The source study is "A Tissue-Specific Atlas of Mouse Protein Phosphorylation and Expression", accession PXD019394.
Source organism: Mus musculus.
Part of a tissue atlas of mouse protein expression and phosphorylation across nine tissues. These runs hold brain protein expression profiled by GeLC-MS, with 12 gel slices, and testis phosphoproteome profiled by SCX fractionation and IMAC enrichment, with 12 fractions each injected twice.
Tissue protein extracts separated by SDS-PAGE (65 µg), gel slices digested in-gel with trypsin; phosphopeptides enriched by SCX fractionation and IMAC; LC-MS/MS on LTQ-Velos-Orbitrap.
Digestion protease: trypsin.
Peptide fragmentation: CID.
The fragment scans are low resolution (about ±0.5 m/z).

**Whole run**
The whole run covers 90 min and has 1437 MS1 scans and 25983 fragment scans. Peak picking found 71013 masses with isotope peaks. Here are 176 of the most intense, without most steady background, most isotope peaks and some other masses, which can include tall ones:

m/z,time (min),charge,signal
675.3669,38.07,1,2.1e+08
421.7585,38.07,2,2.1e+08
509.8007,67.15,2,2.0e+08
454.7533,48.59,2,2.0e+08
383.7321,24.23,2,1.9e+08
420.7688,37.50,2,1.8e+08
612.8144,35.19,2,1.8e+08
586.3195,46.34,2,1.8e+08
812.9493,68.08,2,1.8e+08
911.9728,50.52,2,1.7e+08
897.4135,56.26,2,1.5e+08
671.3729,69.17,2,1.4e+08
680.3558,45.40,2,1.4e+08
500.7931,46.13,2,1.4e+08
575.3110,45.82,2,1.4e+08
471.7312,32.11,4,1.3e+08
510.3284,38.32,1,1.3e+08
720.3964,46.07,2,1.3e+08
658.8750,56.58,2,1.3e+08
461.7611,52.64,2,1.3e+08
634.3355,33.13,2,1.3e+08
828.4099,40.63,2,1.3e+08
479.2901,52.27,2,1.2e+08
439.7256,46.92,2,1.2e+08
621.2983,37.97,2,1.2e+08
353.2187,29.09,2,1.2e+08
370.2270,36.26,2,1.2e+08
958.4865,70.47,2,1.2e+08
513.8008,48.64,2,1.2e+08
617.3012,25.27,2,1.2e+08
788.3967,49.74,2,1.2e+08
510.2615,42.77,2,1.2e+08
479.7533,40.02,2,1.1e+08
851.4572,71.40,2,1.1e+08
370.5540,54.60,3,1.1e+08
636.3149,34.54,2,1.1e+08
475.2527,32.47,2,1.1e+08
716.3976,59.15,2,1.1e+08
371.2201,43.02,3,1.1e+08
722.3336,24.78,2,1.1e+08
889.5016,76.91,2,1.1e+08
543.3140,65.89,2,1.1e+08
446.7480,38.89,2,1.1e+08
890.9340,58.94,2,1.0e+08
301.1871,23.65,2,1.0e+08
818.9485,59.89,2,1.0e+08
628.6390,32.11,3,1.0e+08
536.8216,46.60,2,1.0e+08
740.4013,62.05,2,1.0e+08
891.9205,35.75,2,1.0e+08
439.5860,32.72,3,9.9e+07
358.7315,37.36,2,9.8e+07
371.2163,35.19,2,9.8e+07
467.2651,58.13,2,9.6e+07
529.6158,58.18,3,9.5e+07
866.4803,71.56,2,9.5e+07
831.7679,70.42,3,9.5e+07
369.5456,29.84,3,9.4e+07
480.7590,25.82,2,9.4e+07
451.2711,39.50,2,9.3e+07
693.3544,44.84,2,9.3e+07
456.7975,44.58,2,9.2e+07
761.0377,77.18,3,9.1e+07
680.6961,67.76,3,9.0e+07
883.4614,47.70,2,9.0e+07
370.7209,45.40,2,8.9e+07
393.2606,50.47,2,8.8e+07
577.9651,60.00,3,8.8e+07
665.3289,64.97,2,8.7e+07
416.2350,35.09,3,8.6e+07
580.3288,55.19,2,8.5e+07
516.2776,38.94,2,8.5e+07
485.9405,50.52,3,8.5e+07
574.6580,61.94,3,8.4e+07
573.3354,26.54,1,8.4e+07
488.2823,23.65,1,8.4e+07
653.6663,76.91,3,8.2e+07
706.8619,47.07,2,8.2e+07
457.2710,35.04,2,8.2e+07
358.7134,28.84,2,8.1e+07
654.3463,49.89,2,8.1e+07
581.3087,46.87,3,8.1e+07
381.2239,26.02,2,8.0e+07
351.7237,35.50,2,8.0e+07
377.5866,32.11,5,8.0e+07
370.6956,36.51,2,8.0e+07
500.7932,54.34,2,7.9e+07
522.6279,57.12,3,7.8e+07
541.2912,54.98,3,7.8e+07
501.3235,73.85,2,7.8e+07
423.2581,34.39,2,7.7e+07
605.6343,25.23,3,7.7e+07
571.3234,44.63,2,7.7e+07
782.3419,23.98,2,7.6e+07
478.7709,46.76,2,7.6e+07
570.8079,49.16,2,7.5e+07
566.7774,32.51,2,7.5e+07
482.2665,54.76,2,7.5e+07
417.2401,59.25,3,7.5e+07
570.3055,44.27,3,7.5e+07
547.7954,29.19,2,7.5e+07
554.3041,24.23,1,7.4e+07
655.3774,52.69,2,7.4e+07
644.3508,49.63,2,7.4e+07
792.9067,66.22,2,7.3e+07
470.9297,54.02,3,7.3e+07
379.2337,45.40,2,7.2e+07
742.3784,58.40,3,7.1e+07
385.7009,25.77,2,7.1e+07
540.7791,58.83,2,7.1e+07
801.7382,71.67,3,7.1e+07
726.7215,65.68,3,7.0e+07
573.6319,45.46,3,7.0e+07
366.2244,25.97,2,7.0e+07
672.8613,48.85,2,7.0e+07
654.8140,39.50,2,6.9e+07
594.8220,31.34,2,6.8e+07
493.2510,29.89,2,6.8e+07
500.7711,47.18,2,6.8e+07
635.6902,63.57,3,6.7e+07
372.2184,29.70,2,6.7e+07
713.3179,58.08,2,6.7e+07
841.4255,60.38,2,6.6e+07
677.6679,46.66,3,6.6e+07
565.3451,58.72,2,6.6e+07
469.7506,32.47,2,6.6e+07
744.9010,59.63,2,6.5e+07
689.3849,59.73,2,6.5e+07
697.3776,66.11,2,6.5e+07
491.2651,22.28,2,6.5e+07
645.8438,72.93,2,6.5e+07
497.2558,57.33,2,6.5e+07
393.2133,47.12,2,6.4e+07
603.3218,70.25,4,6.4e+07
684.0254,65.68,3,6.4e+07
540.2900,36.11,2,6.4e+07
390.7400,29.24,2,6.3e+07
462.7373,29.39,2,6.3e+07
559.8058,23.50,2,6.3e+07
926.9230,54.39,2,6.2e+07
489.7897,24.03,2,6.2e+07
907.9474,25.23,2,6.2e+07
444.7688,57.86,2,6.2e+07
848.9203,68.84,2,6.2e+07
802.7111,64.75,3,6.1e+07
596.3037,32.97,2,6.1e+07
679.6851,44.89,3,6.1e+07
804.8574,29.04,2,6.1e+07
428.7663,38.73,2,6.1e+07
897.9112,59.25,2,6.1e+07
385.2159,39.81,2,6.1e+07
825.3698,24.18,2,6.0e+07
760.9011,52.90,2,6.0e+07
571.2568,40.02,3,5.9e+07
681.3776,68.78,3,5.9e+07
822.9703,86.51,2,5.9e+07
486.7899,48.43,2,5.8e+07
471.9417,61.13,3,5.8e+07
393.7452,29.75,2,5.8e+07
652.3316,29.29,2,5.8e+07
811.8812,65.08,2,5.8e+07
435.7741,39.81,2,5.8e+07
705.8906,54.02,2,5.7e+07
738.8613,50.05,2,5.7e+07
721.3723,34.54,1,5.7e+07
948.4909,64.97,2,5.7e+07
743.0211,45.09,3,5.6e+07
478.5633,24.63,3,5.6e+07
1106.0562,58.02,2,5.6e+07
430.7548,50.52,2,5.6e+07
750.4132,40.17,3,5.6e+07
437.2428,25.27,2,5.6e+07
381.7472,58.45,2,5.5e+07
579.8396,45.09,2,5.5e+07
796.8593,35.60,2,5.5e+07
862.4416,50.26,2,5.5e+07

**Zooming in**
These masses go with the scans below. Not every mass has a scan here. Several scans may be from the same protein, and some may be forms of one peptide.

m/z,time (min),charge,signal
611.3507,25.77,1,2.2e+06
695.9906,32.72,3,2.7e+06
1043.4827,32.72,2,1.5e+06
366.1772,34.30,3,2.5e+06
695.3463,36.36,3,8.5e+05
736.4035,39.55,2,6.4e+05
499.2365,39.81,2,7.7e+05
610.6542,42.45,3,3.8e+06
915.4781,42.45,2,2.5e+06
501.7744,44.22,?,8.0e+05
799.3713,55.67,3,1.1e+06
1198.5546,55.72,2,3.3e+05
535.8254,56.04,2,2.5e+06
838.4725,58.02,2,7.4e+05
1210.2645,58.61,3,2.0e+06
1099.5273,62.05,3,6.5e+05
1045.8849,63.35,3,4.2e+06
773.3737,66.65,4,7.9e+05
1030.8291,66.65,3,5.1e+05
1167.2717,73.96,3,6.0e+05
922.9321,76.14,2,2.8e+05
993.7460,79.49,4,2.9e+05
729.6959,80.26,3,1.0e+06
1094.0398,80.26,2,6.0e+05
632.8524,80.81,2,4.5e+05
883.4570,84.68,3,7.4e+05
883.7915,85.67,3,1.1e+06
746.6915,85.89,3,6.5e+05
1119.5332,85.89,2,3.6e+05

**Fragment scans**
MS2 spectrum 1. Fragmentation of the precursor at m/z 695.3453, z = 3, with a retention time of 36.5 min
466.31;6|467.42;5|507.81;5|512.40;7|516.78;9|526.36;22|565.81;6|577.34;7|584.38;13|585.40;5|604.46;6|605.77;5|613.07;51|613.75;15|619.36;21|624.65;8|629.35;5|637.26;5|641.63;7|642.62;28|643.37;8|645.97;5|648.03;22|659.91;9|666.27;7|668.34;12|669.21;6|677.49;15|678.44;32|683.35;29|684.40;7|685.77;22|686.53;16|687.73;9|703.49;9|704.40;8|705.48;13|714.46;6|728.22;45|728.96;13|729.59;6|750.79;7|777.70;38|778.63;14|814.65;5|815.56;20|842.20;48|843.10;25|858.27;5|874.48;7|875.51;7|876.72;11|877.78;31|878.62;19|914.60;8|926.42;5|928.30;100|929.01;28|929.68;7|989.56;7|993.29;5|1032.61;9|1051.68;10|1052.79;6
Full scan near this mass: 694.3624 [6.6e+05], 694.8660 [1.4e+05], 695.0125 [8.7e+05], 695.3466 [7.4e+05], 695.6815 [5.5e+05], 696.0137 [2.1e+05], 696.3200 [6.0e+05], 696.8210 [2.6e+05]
Shortlist:
* VETAEVC(+57.02)SRPQELPQSPR isolated at M+1 (55%)
* VETAEVC(+57.02)SRPQ(+0.98)ELPQSPR (30%)
* other (15%)
Source protein: Ubiquitin carboxyl-terminal hydrolase MINDY-1 (Mindy1, Q76LS9)
Matched peaks (top candidate): y16++ (928.30); y14++ (842.20); y12++ (728.22); y13++ (777.70); y15++ (877.78); y11++ (648.03); y9++ (526.36); y5 (584.38); y9 (1051.68); b9++ (516.78); b9 (1032.61); y9 M+1 (1052.79); y10++ (604.46); y5 M+1 (585.40)

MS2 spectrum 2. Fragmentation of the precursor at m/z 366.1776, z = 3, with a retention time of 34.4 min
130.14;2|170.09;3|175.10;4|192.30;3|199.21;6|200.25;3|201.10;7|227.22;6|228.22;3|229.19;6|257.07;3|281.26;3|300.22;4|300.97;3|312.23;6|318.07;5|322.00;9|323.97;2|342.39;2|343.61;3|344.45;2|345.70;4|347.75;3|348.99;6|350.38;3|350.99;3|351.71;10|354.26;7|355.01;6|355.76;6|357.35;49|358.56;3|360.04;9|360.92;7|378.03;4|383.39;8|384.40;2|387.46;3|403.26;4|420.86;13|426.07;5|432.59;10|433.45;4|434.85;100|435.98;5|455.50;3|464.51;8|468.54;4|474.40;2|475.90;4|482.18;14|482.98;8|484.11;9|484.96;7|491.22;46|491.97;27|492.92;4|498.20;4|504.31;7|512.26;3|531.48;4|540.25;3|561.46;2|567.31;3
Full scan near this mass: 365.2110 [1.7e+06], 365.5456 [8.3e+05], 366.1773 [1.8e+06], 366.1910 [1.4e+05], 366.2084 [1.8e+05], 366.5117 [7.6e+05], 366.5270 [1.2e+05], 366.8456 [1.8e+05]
Shortlist:
* EVQM(+15.99)GDFVR (60%)
* other (40%)
Source protein: Peptidyl-prolyl cis-trans isomerase FKBP10 (Fkbp10, Q61576), if the peptide is right
Matched peaks: y7++ (434.85); b3 (357.35); y8++ (484.11); b4 (504.31); b2 (229.19); y1 (175.10)

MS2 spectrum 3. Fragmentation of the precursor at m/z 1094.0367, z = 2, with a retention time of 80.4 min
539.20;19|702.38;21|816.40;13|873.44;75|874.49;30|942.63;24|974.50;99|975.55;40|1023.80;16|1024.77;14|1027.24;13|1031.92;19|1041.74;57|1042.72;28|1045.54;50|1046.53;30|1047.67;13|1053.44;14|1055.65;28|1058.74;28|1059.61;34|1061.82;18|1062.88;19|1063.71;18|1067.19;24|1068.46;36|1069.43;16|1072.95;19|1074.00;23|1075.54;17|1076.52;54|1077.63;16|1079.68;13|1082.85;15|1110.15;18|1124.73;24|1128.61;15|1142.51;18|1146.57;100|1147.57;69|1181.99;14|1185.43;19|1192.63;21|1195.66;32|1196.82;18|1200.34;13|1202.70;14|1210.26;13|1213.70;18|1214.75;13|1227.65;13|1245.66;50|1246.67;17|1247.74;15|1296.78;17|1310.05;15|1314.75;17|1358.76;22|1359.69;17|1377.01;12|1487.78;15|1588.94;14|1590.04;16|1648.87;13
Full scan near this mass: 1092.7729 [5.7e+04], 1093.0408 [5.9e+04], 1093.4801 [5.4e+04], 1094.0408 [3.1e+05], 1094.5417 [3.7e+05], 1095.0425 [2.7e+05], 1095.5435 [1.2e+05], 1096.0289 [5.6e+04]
Shortlist:
* LWEGLTELVTATGNYSNYR (99%)
Source protein: RAS guanyl-releasing protein 2 (Rasgrp2, Q9QUG9)
Matched peaks: y10 (1146.57); y8 (974.50); y7 (873.44); y10 M+1 (1147.57); b9 (1041.74); y9 (1045.54); y11 (1245.66); y8 M+1 (975.55); b11-H2O (1195.66); y7 M+1 (874.49); y9 M+1 (1046.53); b9 M+1 (1042.72); b8 (942.63); b10-H2O (1124.73); y12 (1358.76); y5 (702.38); y4 (539.20); b11 (1213.70); b11-H2O M+1 (1196.82); b12-H2O (1296.78); y11 M+1 (1246.67); y12 M+1 (1359.69); b12 (1314.75); y14 M+1 (1590.04); y13 (1487.78); y10-H2O (1128.61); y14 (1588.94); y6 (816.40); y11-H2O (1227.65); b15 (1648.87); b11 M+1 (1214.75)

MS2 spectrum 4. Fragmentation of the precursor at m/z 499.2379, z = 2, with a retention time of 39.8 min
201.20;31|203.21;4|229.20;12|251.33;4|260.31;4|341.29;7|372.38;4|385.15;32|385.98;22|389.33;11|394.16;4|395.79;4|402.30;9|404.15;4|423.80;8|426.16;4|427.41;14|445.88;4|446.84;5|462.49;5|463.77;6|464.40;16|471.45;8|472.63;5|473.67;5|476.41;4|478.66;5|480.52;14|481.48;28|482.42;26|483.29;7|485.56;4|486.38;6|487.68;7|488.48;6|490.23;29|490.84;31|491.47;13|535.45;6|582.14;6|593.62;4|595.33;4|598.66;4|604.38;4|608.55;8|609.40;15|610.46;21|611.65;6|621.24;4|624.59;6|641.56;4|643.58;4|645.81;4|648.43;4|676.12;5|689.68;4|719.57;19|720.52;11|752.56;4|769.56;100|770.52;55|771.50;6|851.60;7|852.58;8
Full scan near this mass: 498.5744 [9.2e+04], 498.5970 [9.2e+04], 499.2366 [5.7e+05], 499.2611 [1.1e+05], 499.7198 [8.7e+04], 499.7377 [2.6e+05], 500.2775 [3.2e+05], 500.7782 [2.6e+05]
Shortlist:
* DIC(+57.02)EGYLK (95%)
Source protein: Rho guanine nucleotide exchange factor 9 (Arhgef9, Q3UTH8)
Matched peaks: y6 (769.56); y6 M+1 (770.52); y6++ (385.15); a2 (201.20); precursor-H2O++ (490.23); y5 (609.40); y4 (480.52); b2 (229.20); b3 (389.33); b7 (851.60); y2 (260.31); y6-NH3 (752.56)

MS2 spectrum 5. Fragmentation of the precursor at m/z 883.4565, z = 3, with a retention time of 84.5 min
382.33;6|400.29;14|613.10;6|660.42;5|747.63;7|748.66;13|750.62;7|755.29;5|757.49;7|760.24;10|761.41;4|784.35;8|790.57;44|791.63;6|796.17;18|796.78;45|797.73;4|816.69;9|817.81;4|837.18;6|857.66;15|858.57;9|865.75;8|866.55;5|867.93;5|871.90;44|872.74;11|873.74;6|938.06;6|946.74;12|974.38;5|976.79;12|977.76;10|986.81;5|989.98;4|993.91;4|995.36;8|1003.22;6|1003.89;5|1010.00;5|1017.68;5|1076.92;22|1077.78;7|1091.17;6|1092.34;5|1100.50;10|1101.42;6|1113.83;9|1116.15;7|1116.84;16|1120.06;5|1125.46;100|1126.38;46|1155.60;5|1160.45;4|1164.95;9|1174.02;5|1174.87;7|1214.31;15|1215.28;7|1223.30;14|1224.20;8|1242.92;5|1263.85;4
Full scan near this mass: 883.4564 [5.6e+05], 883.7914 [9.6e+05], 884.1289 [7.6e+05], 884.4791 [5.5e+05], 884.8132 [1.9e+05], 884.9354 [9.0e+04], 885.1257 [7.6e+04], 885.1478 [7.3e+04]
Shortlist:
* FDHPFLFIIFEEHTQSPIFVGK (50%)
* FDHPFLFIIFEEHTQSPLFVGK (50%)
Mass alone cannot separate the I and L versions.
Source protein: Alpha-1-antitrypsin 1-2 (Serpina1b, P22599) (or a close relative)
Matched peaks (top candidate): y19++ (1125.46); y18++ (1076.92); b20-H2O++ (1214.31); y8-H2O (857.66); b3 (400.29); b20++ (1223.30); y9 (976.79); y16++ (946.74); y13++ (760.24); b18++ (1100.50); y9 M+1 (977.76); y10 (1113.83); y14++ (816.69); b19-H2O++ (1164.95); y8-H2O M+1 (858.57); y7 (747.63); b6 (757.49); b3-H2O (382.33); b13++ (837.18); y17++ (1003.22); b19++ (1174.02); b8 (1017.68)

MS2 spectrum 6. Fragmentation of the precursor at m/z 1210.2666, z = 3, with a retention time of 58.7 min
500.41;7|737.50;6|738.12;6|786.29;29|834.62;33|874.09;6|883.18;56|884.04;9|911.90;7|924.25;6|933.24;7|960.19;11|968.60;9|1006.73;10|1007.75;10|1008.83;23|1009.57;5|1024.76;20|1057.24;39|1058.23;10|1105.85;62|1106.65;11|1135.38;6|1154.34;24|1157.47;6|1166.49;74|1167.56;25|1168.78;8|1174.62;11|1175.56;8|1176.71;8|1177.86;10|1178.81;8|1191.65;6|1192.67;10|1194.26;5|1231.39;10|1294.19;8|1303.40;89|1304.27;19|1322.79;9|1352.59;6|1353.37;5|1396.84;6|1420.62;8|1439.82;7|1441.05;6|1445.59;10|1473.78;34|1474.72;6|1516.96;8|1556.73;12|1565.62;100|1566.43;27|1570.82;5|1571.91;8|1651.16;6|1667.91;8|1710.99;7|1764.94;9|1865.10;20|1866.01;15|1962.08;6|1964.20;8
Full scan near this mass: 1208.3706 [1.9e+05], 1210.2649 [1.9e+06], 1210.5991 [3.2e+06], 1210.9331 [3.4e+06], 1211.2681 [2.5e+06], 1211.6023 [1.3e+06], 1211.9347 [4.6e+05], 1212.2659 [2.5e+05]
Shortlist:
* ELSGLPSGPSVGSGPPPPPPGPPPPPIPTSSGSDDSASR (90%)
Source protein: a variant or close relative of Adenylyl cyclase-associated protein 1 (Cap1, P40124)
Matched peaks: y34++ (1565.62); y28++ (1303.40); y12 (1166.49); y23++ (1105.85); y18++ (883.18); y22++ (1057.24); y15 (1473.78); y17++ (834.62); y16++ (786.29); y12 M+1 (1167.56); y24++ (1154.34); y21++ (1008.83); b11 (1024.76); b21 (1865.10); b21 M+1 (1866.01); y34-H2O++ or y34-NH3++ (1556.73); y20++ (960.19); b11-H2O (1006.73); y26++ (1231.39); b15 (1322.79); y18 (1764.94); y10 (968.60); y28-H2O++ (1294.19); y17 (1667.91); b21++ (933.24); y19++ (911.90); b5 (500.41); b19 (1710.99); b22 (1962.08); y29++ (1352.59); b21-H2O++ (924.25); y15 M+1 (1474.72); y16 (1570.82)

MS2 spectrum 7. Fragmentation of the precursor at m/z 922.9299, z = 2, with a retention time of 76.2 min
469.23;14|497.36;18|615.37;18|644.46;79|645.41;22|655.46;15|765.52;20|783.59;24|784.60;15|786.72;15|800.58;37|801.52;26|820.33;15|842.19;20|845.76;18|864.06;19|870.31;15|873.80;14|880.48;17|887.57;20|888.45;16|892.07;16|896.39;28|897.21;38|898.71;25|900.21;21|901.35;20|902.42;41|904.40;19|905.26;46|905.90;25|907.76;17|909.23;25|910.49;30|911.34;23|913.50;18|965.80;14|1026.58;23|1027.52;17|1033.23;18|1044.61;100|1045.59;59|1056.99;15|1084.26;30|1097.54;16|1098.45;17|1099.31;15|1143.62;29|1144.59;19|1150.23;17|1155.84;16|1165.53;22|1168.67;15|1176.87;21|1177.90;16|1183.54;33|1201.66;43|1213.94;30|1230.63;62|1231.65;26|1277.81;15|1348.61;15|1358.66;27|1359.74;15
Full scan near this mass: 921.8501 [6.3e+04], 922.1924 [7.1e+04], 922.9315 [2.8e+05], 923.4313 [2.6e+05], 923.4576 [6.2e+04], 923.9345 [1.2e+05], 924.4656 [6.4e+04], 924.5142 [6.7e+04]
Shortlist:
* EEEVQSVEDGVFDIHL (90%)
Source protein: RAS guanyl-releasing protein 2 (Rasgrp2, Q9QUG9)
Matched peaks: y9 (1044.61); y5 (644.46); y11 (1230.63); b11 (1201.66); y7 (800.58); b11-H2O (1183.54); y10 (1143.62); y12 (1358.66); y11 M+1 (1231.65); b7 (801.52); y9-H2O (1026.58); y5 M+1 (645.41); y10 M+1 (1144.59); b5 (615.37); y4 (497.36); b8-NH3 (913.50); y12 M+1 (1359.74); b12 (1348.61); b4-H2O (469.23)

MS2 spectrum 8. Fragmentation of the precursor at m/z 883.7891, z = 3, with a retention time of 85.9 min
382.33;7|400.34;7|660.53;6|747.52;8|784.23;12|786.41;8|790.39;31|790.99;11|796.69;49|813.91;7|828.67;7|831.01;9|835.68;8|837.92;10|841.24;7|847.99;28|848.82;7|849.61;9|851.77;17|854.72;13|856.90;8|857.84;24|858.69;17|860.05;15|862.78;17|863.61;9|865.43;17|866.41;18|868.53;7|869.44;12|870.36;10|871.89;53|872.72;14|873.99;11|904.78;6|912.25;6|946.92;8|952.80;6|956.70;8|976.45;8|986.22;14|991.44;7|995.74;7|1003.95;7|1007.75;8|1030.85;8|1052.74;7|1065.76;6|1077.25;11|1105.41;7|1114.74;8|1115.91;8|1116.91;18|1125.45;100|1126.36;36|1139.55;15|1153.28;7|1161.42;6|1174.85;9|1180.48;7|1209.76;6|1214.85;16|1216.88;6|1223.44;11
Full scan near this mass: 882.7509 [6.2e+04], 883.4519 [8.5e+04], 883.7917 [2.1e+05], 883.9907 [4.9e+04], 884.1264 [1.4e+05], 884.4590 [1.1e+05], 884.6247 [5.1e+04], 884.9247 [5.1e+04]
Shortlist:
* FDHPFLFIIFEEHTQSPIFVGK isolated at M+1 (35%)
* FDHPFLFIIFEEHTQ(+0.98)SPIFVGK (10%)
* FDHPFLFIIFEEHTQ(+0.98)SPLFVGK (10%)
* other (45%)
Source protein: Alpha-1-antitrypsin 1-2 (Serpina1b, P22599) (or a close relative), if the peptide is right
Matched peaks (top candidate): y19++ (1125.45); b16-H2O++ (986.22); b20++ (1223.44); y16++ (946.92); y7 (747.52); y9 (976.45); b3 (400.34); y6 (660.53)

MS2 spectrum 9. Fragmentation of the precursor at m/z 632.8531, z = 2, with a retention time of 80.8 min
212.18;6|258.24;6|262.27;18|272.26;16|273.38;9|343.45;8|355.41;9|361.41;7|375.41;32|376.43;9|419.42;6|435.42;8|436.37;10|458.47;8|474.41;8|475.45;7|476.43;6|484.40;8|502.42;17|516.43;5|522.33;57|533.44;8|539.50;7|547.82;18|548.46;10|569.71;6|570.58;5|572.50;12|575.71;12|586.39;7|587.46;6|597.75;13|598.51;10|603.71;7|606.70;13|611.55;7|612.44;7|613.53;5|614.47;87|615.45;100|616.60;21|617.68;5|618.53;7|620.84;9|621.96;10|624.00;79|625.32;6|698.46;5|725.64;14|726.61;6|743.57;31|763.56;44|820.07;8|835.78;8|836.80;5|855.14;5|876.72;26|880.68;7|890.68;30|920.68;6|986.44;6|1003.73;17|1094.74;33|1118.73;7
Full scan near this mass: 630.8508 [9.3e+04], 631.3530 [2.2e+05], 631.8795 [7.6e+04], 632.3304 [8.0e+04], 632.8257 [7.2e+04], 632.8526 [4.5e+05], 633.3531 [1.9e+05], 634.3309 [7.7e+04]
Shortlist:
* GLSMLQLFIDK (99%)
Source protein: Glomulin (Glmn, Q8BZM1)
Matched peaks: precursor-H2O++ (624.00); y4 (522.33); y6 (763.56); y9 (1094.74); y3 (375.41); b7 (743.57); b8 (890.68); y7 (876.72); y9++ (547.82); y2 (262.27); b9 (1003.73); b5 (502.42); b7-H2O (725.64); y3 M+1 (376.43); a5 (474.41); b5-H2O (484.40); b6-H2O (612.44); a4 (361.41); y5-NH3 (618.53); b10 (1118.73); b3 (258.24)

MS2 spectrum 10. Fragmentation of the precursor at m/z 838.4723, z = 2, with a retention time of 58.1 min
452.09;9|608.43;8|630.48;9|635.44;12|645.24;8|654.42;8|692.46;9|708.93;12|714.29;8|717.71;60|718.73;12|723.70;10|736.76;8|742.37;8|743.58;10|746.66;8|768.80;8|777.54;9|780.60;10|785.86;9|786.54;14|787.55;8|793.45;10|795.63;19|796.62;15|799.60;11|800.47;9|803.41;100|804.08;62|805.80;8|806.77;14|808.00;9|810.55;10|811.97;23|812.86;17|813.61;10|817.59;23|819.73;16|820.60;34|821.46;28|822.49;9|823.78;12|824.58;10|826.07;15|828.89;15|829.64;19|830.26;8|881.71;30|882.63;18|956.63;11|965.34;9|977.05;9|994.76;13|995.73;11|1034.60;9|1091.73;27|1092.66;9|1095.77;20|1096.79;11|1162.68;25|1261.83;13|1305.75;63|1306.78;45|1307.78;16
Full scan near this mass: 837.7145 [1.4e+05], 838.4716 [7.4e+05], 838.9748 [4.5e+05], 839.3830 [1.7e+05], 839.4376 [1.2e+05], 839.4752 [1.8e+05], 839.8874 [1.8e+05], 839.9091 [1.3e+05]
Shortlist:
* LEKPLTIGTFSLNSR (99%)
Source protein: Copine-5 (Cpne5, Q8JZW4)
Matched peaks: y12 (1305.75); y13++ (717.71); y12 M+1 (1306.78); y8 (881.71); y10 (1095.77); precursor-H2O++ (829.64); b7 (795.63); y8 M+1 (882.63); y9 (994.76); y10 M+1 (1096.79); y6 (723.70)

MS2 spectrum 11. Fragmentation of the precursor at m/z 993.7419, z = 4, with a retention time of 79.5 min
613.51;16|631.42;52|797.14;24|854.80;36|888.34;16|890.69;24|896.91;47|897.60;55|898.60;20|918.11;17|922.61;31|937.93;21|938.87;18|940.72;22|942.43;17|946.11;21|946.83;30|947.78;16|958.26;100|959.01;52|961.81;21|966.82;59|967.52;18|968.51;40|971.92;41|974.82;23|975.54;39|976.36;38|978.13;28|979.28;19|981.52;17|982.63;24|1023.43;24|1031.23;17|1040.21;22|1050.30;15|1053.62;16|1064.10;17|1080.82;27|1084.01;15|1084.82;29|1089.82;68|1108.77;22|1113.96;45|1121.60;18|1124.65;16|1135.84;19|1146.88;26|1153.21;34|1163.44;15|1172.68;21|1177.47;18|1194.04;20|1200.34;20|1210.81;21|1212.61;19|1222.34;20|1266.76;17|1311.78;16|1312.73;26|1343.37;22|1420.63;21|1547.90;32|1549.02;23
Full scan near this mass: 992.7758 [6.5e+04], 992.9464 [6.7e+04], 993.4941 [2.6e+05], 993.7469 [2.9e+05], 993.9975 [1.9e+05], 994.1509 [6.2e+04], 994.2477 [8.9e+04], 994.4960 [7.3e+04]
Shortlist:
* SVPPSYPPPQDPLN(+0.98)QGQYLVPDGIAQSQVFEFTEPK isolated at M+1 (30%)
* SVPPSYPPPQDPLNQGQYLVPDGIAQSQVFEFTEPK isolated at M+2 (30%)
* SVPPSYPPPQDPLNQGQ(+0.98)YLVPDGIAQSQVFEFTEPK isolated at M+1 (15%)
* SVPPSYPPPQDPLNQ(+0.98)GQYLVPDGIAQSQVFEFTEPK isolated at M+1 (5%)
* other (20%)
A deamidated peptide is hard to tell from a heavier isotope of the unmodified one.
Source protein: Rho guanine nucleotide exchange factor 9 (Arhgef9, Q3UTH8), if the peptide is right
Matched peaks (top candidate): y7 (897.60); b6 (631.42); b9 (922.61); y17++ (946.83); y19++ (1084.82); y7 M+1 (898.60); y21++ (1177.47); y9 (1124.65)

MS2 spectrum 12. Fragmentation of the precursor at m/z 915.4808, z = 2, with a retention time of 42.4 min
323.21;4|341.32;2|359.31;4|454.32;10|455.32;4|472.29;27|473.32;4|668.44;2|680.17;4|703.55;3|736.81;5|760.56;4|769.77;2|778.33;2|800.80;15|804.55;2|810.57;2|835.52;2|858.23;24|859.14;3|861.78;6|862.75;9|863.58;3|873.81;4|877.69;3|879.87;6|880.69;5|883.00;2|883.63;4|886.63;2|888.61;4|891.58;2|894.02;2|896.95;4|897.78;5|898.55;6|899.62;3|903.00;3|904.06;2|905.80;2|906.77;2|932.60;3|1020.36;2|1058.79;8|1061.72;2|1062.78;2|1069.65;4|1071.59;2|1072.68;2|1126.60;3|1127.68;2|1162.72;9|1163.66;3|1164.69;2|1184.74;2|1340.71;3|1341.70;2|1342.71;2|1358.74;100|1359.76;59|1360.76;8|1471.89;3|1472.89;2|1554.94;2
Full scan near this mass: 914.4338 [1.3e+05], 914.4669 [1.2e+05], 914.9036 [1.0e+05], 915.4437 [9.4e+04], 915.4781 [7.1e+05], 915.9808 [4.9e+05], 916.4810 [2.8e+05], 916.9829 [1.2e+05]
Shortlist:
* DDKIPVTEQTSQVIEK (99%)
Source protein: Endoplasmic reticulum junction formation protein lunapark (Lnpk, Q7TQ95)
Matched peaks: y12 (1358.74); y12 M+1 (1359.76); b4 (472.29); y15++ (858.23); y14++ (800.80); b4-H2O (454.32); y10 (1162.72); b8 (898.55); b3 (359.31); b4 M+1 (473.32); y12++ (680.17); y10 M+1 (1163.66); y8 (932.60); y12-H2O (1340.71); y13 (1471.89); b8 M+1 (899.62); y6 (703.55); y13 M+1 (1472.89); b6 (668.44); b3-H2O (341.32); y7 (804.55); b14 (1554.94); b12 (1342.71); b10 (1127.68)

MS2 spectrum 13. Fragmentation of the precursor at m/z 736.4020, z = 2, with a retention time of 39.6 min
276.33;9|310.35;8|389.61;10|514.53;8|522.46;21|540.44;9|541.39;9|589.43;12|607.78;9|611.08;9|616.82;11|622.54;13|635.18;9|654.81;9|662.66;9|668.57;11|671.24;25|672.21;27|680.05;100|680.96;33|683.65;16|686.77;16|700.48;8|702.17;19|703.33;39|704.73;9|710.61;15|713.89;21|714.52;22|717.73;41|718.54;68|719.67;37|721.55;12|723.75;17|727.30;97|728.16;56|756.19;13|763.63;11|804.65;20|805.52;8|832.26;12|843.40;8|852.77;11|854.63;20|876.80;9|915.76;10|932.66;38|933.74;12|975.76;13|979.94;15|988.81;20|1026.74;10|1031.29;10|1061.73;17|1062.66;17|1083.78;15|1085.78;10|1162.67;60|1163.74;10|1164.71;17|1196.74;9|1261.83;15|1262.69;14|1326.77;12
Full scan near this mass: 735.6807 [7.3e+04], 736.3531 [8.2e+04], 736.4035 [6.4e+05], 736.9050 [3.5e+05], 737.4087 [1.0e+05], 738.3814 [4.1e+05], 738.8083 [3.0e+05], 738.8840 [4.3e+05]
Relative to scan 12, the neutral mass is about 358.16 Da lighter. The peaks in common include scan 12's y6, y7, y8, y10 and y12++. Shifted by that mass: scan 12's b6 to 310.35 (b3 here), b8 to 540.44 (b5 here), b14 to 1196.74 (b11 here).
Shortlist:
* IPVTEQTSQVIEK (99%)
Source protein: Endoplasmic reticulum junction formation protein lunapark (Lnpk, Q7TQ95)
Matched peaks: y12++ (680.05); precursor-H2O++ (727.30); y10 (1162.67); y6 (703.33); y8 (932.66); b5-H2O (522.46); y7 (804.65); y9 (1061.73); y11 (1261.83); b10 (1083.78); y11 M+1 (1262.69); y8 M+1 (933.74); b6 (668.57); y10 M+1 (1163.74); y3 (389.61); y2 (276.33); b11 (1196.74); b5 (540.44); y7 M+1 (805.52); b3 (310.35)

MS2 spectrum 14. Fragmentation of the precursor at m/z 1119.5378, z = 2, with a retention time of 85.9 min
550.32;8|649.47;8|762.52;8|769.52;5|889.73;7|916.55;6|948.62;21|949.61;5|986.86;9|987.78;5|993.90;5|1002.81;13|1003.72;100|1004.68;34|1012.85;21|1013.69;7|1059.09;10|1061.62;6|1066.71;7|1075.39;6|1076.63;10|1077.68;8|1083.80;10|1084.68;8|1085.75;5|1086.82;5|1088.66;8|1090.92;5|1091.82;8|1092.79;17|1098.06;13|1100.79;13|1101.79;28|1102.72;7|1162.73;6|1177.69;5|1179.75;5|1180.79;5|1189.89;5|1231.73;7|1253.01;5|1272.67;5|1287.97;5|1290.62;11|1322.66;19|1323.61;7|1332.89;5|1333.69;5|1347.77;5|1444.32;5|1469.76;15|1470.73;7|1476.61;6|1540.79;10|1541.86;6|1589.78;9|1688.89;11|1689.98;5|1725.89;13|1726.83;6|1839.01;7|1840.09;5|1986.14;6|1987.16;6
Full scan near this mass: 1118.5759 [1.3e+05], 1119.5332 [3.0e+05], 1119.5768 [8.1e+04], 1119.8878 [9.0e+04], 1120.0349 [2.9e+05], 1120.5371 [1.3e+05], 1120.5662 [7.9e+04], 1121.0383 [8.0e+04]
Shortlist:
* HDFLGQAFC(+57.02)TLGEIVGSSGSR (99%)
Source protein: Copine-5 (Cpne5, Q8JZW4)
Matched peaks: y10 (948.62); y13 (1322.66); y14 (1469.76); y17 (1725.89); b15 (1688.89); b11 (1290.62); y15 (1540.79); b9 (1076.63); b14 (1589.78); y7 (649.47); y6 (550.32); y8 (762.52); y14 M+1 (1470.73); y18 (1839.01); y13 M+1 (1323.61); y12 (1162.73); b13 (1476.61); y17 M+1 (1726.83); y11 (1061.62); y19 M+1 (1987.16); b8 (916.55); y19 (1986.14); y15 M+1 (1541.86); b10 (1177.69); b11-H2O (1272.67); y10 M+1 (949.61); b7 (769.52); b15 M+1 (1689.98); b12 (1347.77); y18 M+1 (1840.09)

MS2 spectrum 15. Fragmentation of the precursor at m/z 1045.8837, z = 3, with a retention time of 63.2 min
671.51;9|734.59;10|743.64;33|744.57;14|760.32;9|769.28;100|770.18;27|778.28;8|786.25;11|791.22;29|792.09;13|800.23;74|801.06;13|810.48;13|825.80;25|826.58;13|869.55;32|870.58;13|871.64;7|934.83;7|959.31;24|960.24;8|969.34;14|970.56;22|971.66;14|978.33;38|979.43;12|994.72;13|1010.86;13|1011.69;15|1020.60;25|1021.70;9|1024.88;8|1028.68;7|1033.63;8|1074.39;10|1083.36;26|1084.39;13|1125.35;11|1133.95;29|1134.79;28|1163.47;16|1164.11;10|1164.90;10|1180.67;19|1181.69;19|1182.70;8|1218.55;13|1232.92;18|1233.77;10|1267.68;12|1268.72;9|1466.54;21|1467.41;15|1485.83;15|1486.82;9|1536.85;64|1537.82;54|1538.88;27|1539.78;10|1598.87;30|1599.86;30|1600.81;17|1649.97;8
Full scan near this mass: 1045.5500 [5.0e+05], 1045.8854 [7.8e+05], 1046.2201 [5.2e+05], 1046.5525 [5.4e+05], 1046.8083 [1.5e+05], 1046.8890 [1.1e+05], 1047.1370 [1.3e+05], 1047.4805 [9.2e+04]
Shortlist:
* GDLSQHATPLPTPAVLPGDSPITPTPEQIGK isolated at M+1 (50%)
* other (50%)
Source protein: Target of Myb1 membrane trafficking protein (Tom1, O88746), if the peptide is right
Matched peaks: y15++ (769.28); b16++ (800.23); y15 (1536.85); y15 M+1 (1537.82); b20++ (978.33); b15++ (743.64); y8 (869.55); b16 (1598.87); b16 M+1 (1599.86); b23++ (1133.95); b22++ (1083.36); b10 (1020.60); y16++ (825.80); y19++ (959.31); y9 (970.56); b29++ (1466.54); y11 (1180.67); b25++ (1232.92); y23++ (1163.47); b15 (1485.83); y9 M+1 (971.66); b12 (1218.55); b8 (810.48); y8 M+1 (870.58); y12 (1267.68); b15-H2O++ (734.59); b10 M+1 (1021.70); b15 M+1 (1486.82); y6 (671.51); y12 M+1 (1268.72); y16 (1649.97); b19++ (934.83)

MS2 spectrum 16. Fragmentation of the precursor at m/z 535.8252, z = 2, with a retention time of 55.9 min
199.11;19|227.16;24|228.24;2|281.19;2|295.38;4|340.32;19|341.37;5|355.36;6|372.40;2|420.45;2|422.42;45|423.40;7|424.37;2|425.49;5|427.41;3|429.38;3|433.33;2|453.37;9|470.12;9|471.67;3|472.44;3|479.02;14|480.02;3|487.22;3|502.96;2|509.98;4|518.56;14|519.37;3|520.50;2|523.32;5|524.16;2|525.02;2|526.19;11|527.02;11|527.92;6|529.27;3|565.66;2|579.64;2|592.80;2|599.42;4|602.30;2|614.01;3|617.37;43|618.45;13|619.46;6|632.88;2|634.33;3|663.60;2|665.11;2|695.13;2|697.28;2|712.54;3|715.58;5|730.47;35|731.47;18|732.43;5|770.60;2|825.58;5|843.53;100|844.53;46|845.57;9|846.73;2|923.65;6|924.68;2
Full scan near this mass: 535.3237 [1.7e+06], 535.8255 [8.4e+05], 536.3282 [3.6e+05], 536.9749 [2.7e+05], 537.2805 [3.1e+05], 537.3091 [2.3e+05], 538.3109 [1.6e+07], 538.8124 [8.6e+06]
Shortlist: no peptide assigned

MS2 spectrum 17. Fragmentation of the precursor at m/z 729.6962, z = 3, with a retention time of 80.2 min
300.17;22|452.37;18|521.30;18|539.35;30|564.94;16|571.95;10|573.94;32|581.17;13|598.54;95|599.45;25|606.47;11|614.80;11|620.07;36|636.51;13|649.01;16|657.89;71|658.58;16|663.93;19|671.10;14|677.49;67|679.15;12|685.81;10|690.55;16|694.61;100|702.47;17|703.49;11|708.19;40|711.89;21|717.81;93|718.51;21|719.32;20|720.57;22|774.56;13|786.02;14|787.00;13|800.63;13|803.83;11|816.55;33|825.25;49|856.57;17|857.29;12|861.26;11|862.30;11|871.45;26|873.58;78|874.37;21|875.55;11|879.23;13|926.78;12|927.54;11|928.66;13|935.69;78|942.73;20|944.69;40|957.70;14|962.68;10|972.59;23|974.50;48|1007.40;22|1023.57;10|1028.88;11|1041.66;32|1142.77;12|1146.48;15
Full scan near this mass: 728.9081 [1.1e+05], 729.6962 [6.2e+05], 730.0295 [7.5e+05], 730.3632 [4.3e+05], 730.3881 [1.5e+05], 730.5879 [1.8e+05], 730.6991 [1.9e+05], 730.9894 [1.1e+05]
Same neutral mass as scan 3, in a different charge state and at about the same time. Shared peaks include that scan's b9, y4, y5, y6, y7 and y8.
Shortlist:
* LWEGLTELVTATGNYSNYR (99%)
Source protein: RAS guanyl-releasing protein 2 (Rasgrp2, Q9QUG9)
Matched peaks: b11-H2O++ (598.54); y7 (873.58); b12++ (657.89); b13-H2O++ (677.49); b15++ (825.25); y8 (974.50); y17++ (944.69); y6 (816.55); b9 (1041.66); y10++ (573.94); y4 (539.35); b18++ (1007.40); b2 (300.17); y3 (452.37); y4-H2O or b9++ (521.30); y5 (702.47); b12-H2O++ (649.01); b10 (1142.77); b10++ (571.95)

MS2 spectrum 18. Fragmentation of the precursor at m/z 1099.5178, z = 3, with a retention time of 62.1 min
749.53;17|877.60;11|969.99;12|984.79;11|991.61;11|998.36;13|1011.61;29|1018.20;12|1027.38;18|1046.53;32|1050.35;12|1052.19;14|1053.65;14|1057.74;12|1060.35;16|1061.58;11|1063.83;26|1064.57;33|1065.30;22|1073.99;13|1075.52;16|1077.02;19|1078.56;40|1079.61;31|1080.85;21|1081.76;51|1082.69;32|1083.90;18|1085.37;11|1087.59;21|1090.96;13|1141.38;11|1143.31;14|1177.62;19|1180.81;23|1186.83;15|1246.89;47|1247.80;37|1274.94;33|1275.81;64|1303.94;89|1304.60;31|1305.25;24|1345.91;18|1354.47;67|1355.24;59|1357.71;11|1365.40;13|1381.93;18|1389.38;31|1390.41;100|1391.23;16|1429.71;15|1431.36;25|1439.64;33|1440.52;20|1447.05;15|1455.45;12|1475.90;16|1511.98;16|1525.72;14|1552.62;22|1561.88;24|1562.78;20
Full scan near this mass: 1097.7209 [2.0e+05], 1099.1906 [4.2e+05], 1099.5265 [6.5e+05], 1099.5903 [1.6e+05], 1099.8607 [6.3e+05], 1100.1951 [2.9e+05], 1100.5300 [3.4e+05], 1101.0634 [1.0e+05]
Shortlist:
* FVTAVATGGPDN(+0.98)QVHFEGYQVSNQC(+57.02)MALVR (35%)
* FVTAVATGGPDNQ(+0.98)VHFEGYQVSNQC(+57.02)MALVR (30%)
* FVTAVATGGPDNQVHFEGYQ(+0.98)VSNQC(+57.02)MALVR (25%)
Too few site-determining ions to place the modification firmly.
Source protein: Nuclear protein localization protein 4 homolog (Nploc4, P60670)
Matched peaks (top candidate): y25++ (1390.41); y23++ (1303.94); y24++ or b25++ (1354.47); y22++ (1275.81); y21++ (1246.89); y9 (1078.56); b24++ (1274.94); y26++ (1439.64); y9 M+1 (1079.61); b29++ (1561.88); y10 (1177.62); y6 (749.53); y13 or y28++ (1525.72); y16++ (969.99); y8 (991.61); y19++ (1141.38); y7 or b17-H2O++ (877.60)

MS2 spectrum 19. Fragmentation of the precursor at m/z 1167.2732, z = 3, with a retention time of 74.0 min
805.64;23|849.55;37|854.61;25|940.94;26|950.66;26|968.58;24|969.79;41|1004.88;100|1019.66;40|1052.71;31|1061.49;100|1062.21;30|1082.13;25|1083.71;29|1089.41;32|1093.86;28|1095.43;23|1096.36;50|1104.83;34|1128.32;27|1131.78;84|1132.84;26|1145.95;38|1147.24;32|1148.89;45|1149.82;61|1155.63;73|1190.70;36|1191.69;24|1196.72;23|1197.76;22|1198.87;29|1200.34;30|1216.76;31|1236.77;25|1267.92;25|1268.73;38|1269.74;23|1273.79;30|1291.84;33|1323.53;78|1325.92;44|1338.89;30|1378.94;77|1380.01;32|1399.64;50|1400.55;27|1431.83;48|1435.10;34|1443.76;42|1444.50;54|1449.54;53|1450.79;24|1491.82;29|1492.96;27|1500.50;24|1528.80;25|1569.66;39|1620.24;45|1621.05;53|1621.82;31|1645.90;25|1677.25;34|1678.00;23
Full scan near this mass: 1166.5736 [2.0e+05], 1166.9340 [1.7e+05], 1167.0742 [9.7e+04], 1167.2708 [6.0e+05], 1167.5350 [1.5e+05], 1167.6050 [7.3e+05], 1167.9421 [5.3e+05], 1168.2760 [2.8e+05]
Shortlist:
* SFQHLLQTLN(+0.98)RPDSELQLSTGNGLFVNNDLK (70%)
* SFQ(+0.98)HLLQTLNRPDSELQLSTGNGLFVNNDLK (10%)
* SFQHLLQ(+0.98)TLNRPDSELQLSTGNGLFVNNDLK (5%)
* other (15%)
Too few site-determining ions to place the modification firmly.
Source protein: Alpha-1-antitrypsin 1-2 (Serpina1b, P22599) (or a close relative)
Matched peaks (top candidate): b27+++ or b17++ (1004.88); b20++ (1155.63); y26++ (1444.50); b29++ (1621.05); b26++ (1449.54); y9 (1019.66); y28++ (1569.66); y7 (849.55); y11 (1190.70); y12 (1291.84); y29+++ (1089.41); y22++ (1216.76); y14 (1491.82); y14 M+1 (1492.96); b16++ (940.94); b7 (854.61); y11 M+1 (1191.69)

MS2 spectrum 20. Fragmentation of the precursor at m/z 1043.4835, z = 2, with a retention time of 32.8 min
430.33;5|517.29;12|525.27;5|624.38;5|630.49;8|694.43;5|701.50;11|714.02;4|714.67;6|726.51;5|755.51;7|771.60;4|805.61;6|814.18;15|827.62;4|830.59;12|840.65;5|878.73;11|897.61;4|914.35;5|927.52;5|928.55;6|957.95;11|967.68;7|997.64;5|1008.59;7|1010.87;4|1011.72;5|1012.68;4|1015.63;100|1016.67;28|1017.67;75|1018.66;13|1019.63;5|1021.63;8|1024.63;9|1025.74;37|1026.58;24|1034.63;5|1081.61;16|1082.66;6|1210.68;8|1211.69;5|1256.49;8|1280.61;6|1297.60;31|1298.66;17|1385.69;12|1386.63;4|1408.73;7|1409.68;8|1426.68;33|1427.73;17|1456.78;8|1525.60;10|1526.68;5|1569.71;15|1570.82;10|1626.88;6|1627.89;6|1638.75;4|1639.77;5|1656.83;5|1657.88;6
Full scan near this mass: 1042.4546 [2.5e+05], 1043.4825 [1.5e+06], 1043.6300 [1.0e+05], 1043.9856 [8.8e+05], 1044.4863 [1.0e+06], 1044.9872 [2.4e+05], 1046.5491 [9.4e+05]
Shortlist:
* ATSAETVESENHEALSGPEK (99%)
Source protein: Ubiquitin carboxyl-terminal hydrolase MINDY-1 (Mindy1, Q76LS9)
Matched peaks: y13 (1426.68); y12 (1297.60); y12 M+1 (1298.66); y13 M+1 (1427.73); y10 (1081.61); y15++ (814.18); b15 (1569.71); b13 (1385.69); y8 (830.59); y5 (517.29); y7 (701.50); y16++ (878.73); b15 M+1 (1570.82); y14 (1525.60); y13-NH3 (1409.68); b14 (1456.78); b12 (1256.49); y11 (1210.68); y6 (630.49); y9 (967.68); y13-H2O (1408.73); y10 M+1 (1082.66); y15 M+1 (1627.89); y15 (1626.88); b16 M+1 (1657.88); y12-NH3 (1280.61); precursor-H2O++ (1034.63); b16-NH3 (1639.77); y4 (430.33); y14 M+1 (1526.68); b16 (1656.83); y11 M+1 (1211.69); b8-H2O (771.60); b13 M+1 (1386.63); b16-H2O (1638.75); y13++ (714.02)

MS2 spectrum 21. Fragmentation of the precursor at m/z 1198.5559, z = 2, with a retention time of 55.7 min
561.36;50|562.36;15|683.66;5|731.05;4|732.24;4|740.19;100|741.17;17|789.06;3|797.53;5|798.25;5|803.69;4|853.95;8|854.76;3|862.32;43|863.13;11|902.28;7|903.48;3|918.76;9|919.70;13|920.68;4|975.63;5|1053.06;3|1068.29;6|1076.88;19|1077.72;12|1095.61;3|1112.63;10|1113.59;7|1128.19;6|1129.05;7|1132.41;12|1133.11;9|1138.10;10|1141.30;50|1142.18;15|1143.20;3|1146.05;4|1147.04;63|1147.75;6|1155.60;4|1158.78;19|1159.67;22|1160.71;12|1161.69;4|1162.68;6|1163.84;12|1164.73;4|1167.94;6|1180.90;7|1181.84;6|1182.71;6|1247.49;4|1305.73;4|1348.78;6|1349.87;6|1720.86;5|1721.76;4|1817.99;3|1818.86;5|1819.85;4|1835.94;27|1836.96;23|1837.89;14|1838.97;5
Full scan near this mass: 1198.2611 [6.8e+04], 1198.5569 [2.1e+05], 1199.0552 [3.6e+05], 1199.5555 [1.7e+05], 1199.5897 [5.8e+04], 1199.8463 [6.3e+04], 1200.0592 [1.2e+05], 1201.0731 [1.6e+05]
Shortlist:
* DEWQDEDLPRPLPEDTGVER (99%)
Source protein: Caytaxin (Atcay, Q8BHE3)
Matched peaks: y13++ (740.19); y19++ (1141.30); y5 (561.36); y15++ (862.32); b15 (1835.94); b15 M+1 (1836.96); y18++ (1076.88); y5 M+1 (562.36); y16++ (919.70); y10 (1112.63); y10 M+1 (1113.59); y12-NH3 (1348.78); y12-NH3 M+1 (1349.87); y12++ (683.66); b14 (1720.86); b15-NH3 (1818.86); y14++ (797.53); b14 M+1 (1721.76); y10-NH3 (1095.61); b15-H2O (1817.99)

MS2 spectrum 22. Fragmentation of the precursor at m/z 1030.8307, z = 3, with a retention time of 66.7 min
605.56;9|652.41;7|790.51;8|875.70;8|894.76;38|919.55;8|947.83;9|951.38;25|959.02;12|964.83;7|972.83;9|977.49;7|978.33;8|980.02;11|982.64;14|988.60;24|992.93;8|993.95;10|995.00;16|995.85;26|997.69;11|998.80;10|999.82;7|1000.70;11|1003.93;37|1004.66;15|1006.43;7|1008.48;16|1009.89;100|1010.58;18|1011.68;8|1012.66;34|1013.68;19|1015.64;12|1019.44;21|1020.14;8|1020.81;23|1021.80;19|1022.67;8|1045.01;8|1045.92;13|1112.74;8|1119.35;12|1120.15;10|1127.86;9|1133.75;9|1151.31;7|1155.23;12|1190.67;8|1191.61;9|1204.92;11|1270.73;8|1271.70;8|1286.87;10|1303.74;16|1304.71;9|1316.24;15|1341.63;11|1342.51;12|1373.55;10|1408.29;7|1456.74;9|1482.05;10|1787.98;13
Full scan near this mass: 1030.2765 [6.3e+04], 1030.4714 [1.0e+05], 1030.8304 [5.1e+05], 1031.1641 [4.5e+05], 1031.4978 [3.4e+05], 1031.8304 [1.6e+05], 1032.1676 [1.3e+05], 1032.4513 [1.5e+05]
Shortlist:
* KM(+15.99)DEYVASLHLPSFDAHLTELTDDQAK (99%)
Source protein: S-adenosylhomocysteine hydrolase-like protein 1 (Ahcyl1, Q80SW1)
Matched peaks: y16++ (894.76); y17++ (951.38); y26+++ (988.60); y9 (1020.81); y18++ (1019.44); y9 M+1 (1021.80); b11 (1303.74); y16 (1787.98); y21++ (1155.23); y12 (1341.63); y22++ (1204.92); b24++ (1373.55); y26++ (1482.05); b11 M+1 (1304.71); y10 (1133.75); y13 (1456.74); b15++ (875.70); y11 (1270.73); y8 (919.55); b10 (1190.67); y11 M+1 (1271.70); y7 (790.51); b20++ (1151.31); b11++ (652.41); y25++ (1408.29)

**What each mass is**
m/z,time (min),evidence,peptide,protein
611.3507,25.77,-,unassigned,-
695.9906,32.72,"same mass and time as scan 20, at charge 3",ATSAETVESENHEALSGPEK,Mindy1
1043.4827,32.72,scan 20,ATSAETVESENHEALSGPEK,Mindy1
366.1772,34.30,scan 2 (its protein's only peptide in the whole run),EVQM(+15.99)GDFVR (uncertain),"Fkbp10, if the peptide is right (rests on one peptide)"
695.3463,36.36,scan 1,VETAEVC(+57.02)SRPQELPQSPR isolated at M+1 (modification uncertain),Mindy1
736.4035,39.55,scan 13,IPVTEQTSQVIEK,Lnpk
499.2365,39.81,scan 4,DIC(+57.02)EGYLK,Arhgef9
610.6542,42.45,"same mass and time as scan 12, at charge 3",DDKIPVTEQTSQVIEK,Lnpk
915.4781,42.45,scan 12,DDKIPVTEQTSQVIEK,Lnpk
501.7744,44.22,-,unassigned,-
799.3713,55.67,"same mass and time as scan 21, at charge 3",DEWQDEDLPRPLPEDTGVER,Atcay
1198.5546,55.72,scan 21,DEWQDEDLPRPLPEDTGVER,Atcay
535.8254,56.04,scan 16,unassigned,-
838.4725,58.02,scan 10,LEKPLTIGTFSLNSR,Cpne5
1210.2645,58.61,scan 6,ELSGLPSGPSVGSGPPPPPPGPPPPPIPTSSGSDDSASR,a variant or close relative of Cap1
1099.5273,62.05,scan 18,FVTAVATGGPDN(+0.98)QVHFEGYQVSNQC(+57.02)MALVR (site uncertain),Nploc4
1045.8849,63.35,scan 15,GDLSQHATPLPTPAVLPGDSPITPTPEQIGK isolated at M+1 (uncertain),"Tom1, if the peptide is right"
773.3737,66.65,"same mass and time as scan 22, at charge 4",KM(+15.99)DEYVASLHLPSFDAHLTELTDDQAK,Ahcyl1
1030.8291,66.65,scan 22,KM(+15.99)DEYVASLHLPSFDAHLTELTDDQAK,Ahcyl1
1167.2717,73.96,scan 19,SFQHLLQTLN(+0.98)RPDSELQLSTGNGLFVNNDLK (site uncertain),Serpina1b (or a close relative)
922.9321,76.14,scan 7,EEEVQSVEDGVFDIHL,Rasgrp2
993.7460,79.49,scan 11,SVPPSYPPPQDPLN(+0.98)QGQYLVPDGIAQSQVFEFTEPK isolated at M+1 (only a guess),"Arhgef9, if the peptide is right"
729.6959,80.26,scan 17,LWEGLTELVTATGNYSNYR,Rasgrp2
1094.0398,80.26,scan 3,LWEGLTELVTATGNYSNYR,Rasgrp2
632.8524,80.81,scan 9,GLSMLQLFIDK,Glmn
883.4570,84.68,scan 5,FDHPFLFIIFEEHTQSPIFVGK (I or L uncertain),Serpina1b (or a close relative)
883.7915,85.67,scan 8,FDHPFLFIIFEEHTQSPIFVGK isolated at M+1 (only a guess),"Serpina1b (or a close relative), if the peptide is right"
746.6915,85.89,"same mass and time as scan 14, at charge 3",HDFLGQAFC(+57.02)TLGEIVGSSGSR,Cpne5
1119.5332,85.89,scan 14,HDFLGQAFC(+57.02)TLGEIVGSSGSR,Cpne5

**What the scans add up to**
- Scans 1 and 20: 2 peptides of Ubiquitin carboxyl-terminal hydrolase MINDY-1 (Mindy1, Q76LS9). These scans cover residues 14-33 and 88-105 of its 468 residues.
- Scans 3, 7 and 17: 2 peptides of RAS guanyl-releasing protein 2 (Rasgrp2, Q9QUG9). These scans cover residues 272-290 and 593-608 of its 608 residues.
- Scans 5 and 19: 2 peptides of Alpha-1-antitrypsin 1-2 (Serpina1b, P22599). These scans cover residues 113-143 and 385-406 of its 413 residues. Each could also come from a close relative. Scan 8 may belong here too.
- Scans 10 and 14: 2 peptides of Copine-5 (Cpne5, Q8JZW4). These scans cover residues 109-144 of its 593 residues.
- Scans 12 and 13: 2 peptides of Endoplasmic reticulum junction formation protein lunapark (Lnpk, Q7TQ95). These scans cover residues 363-378 of its 425 residues.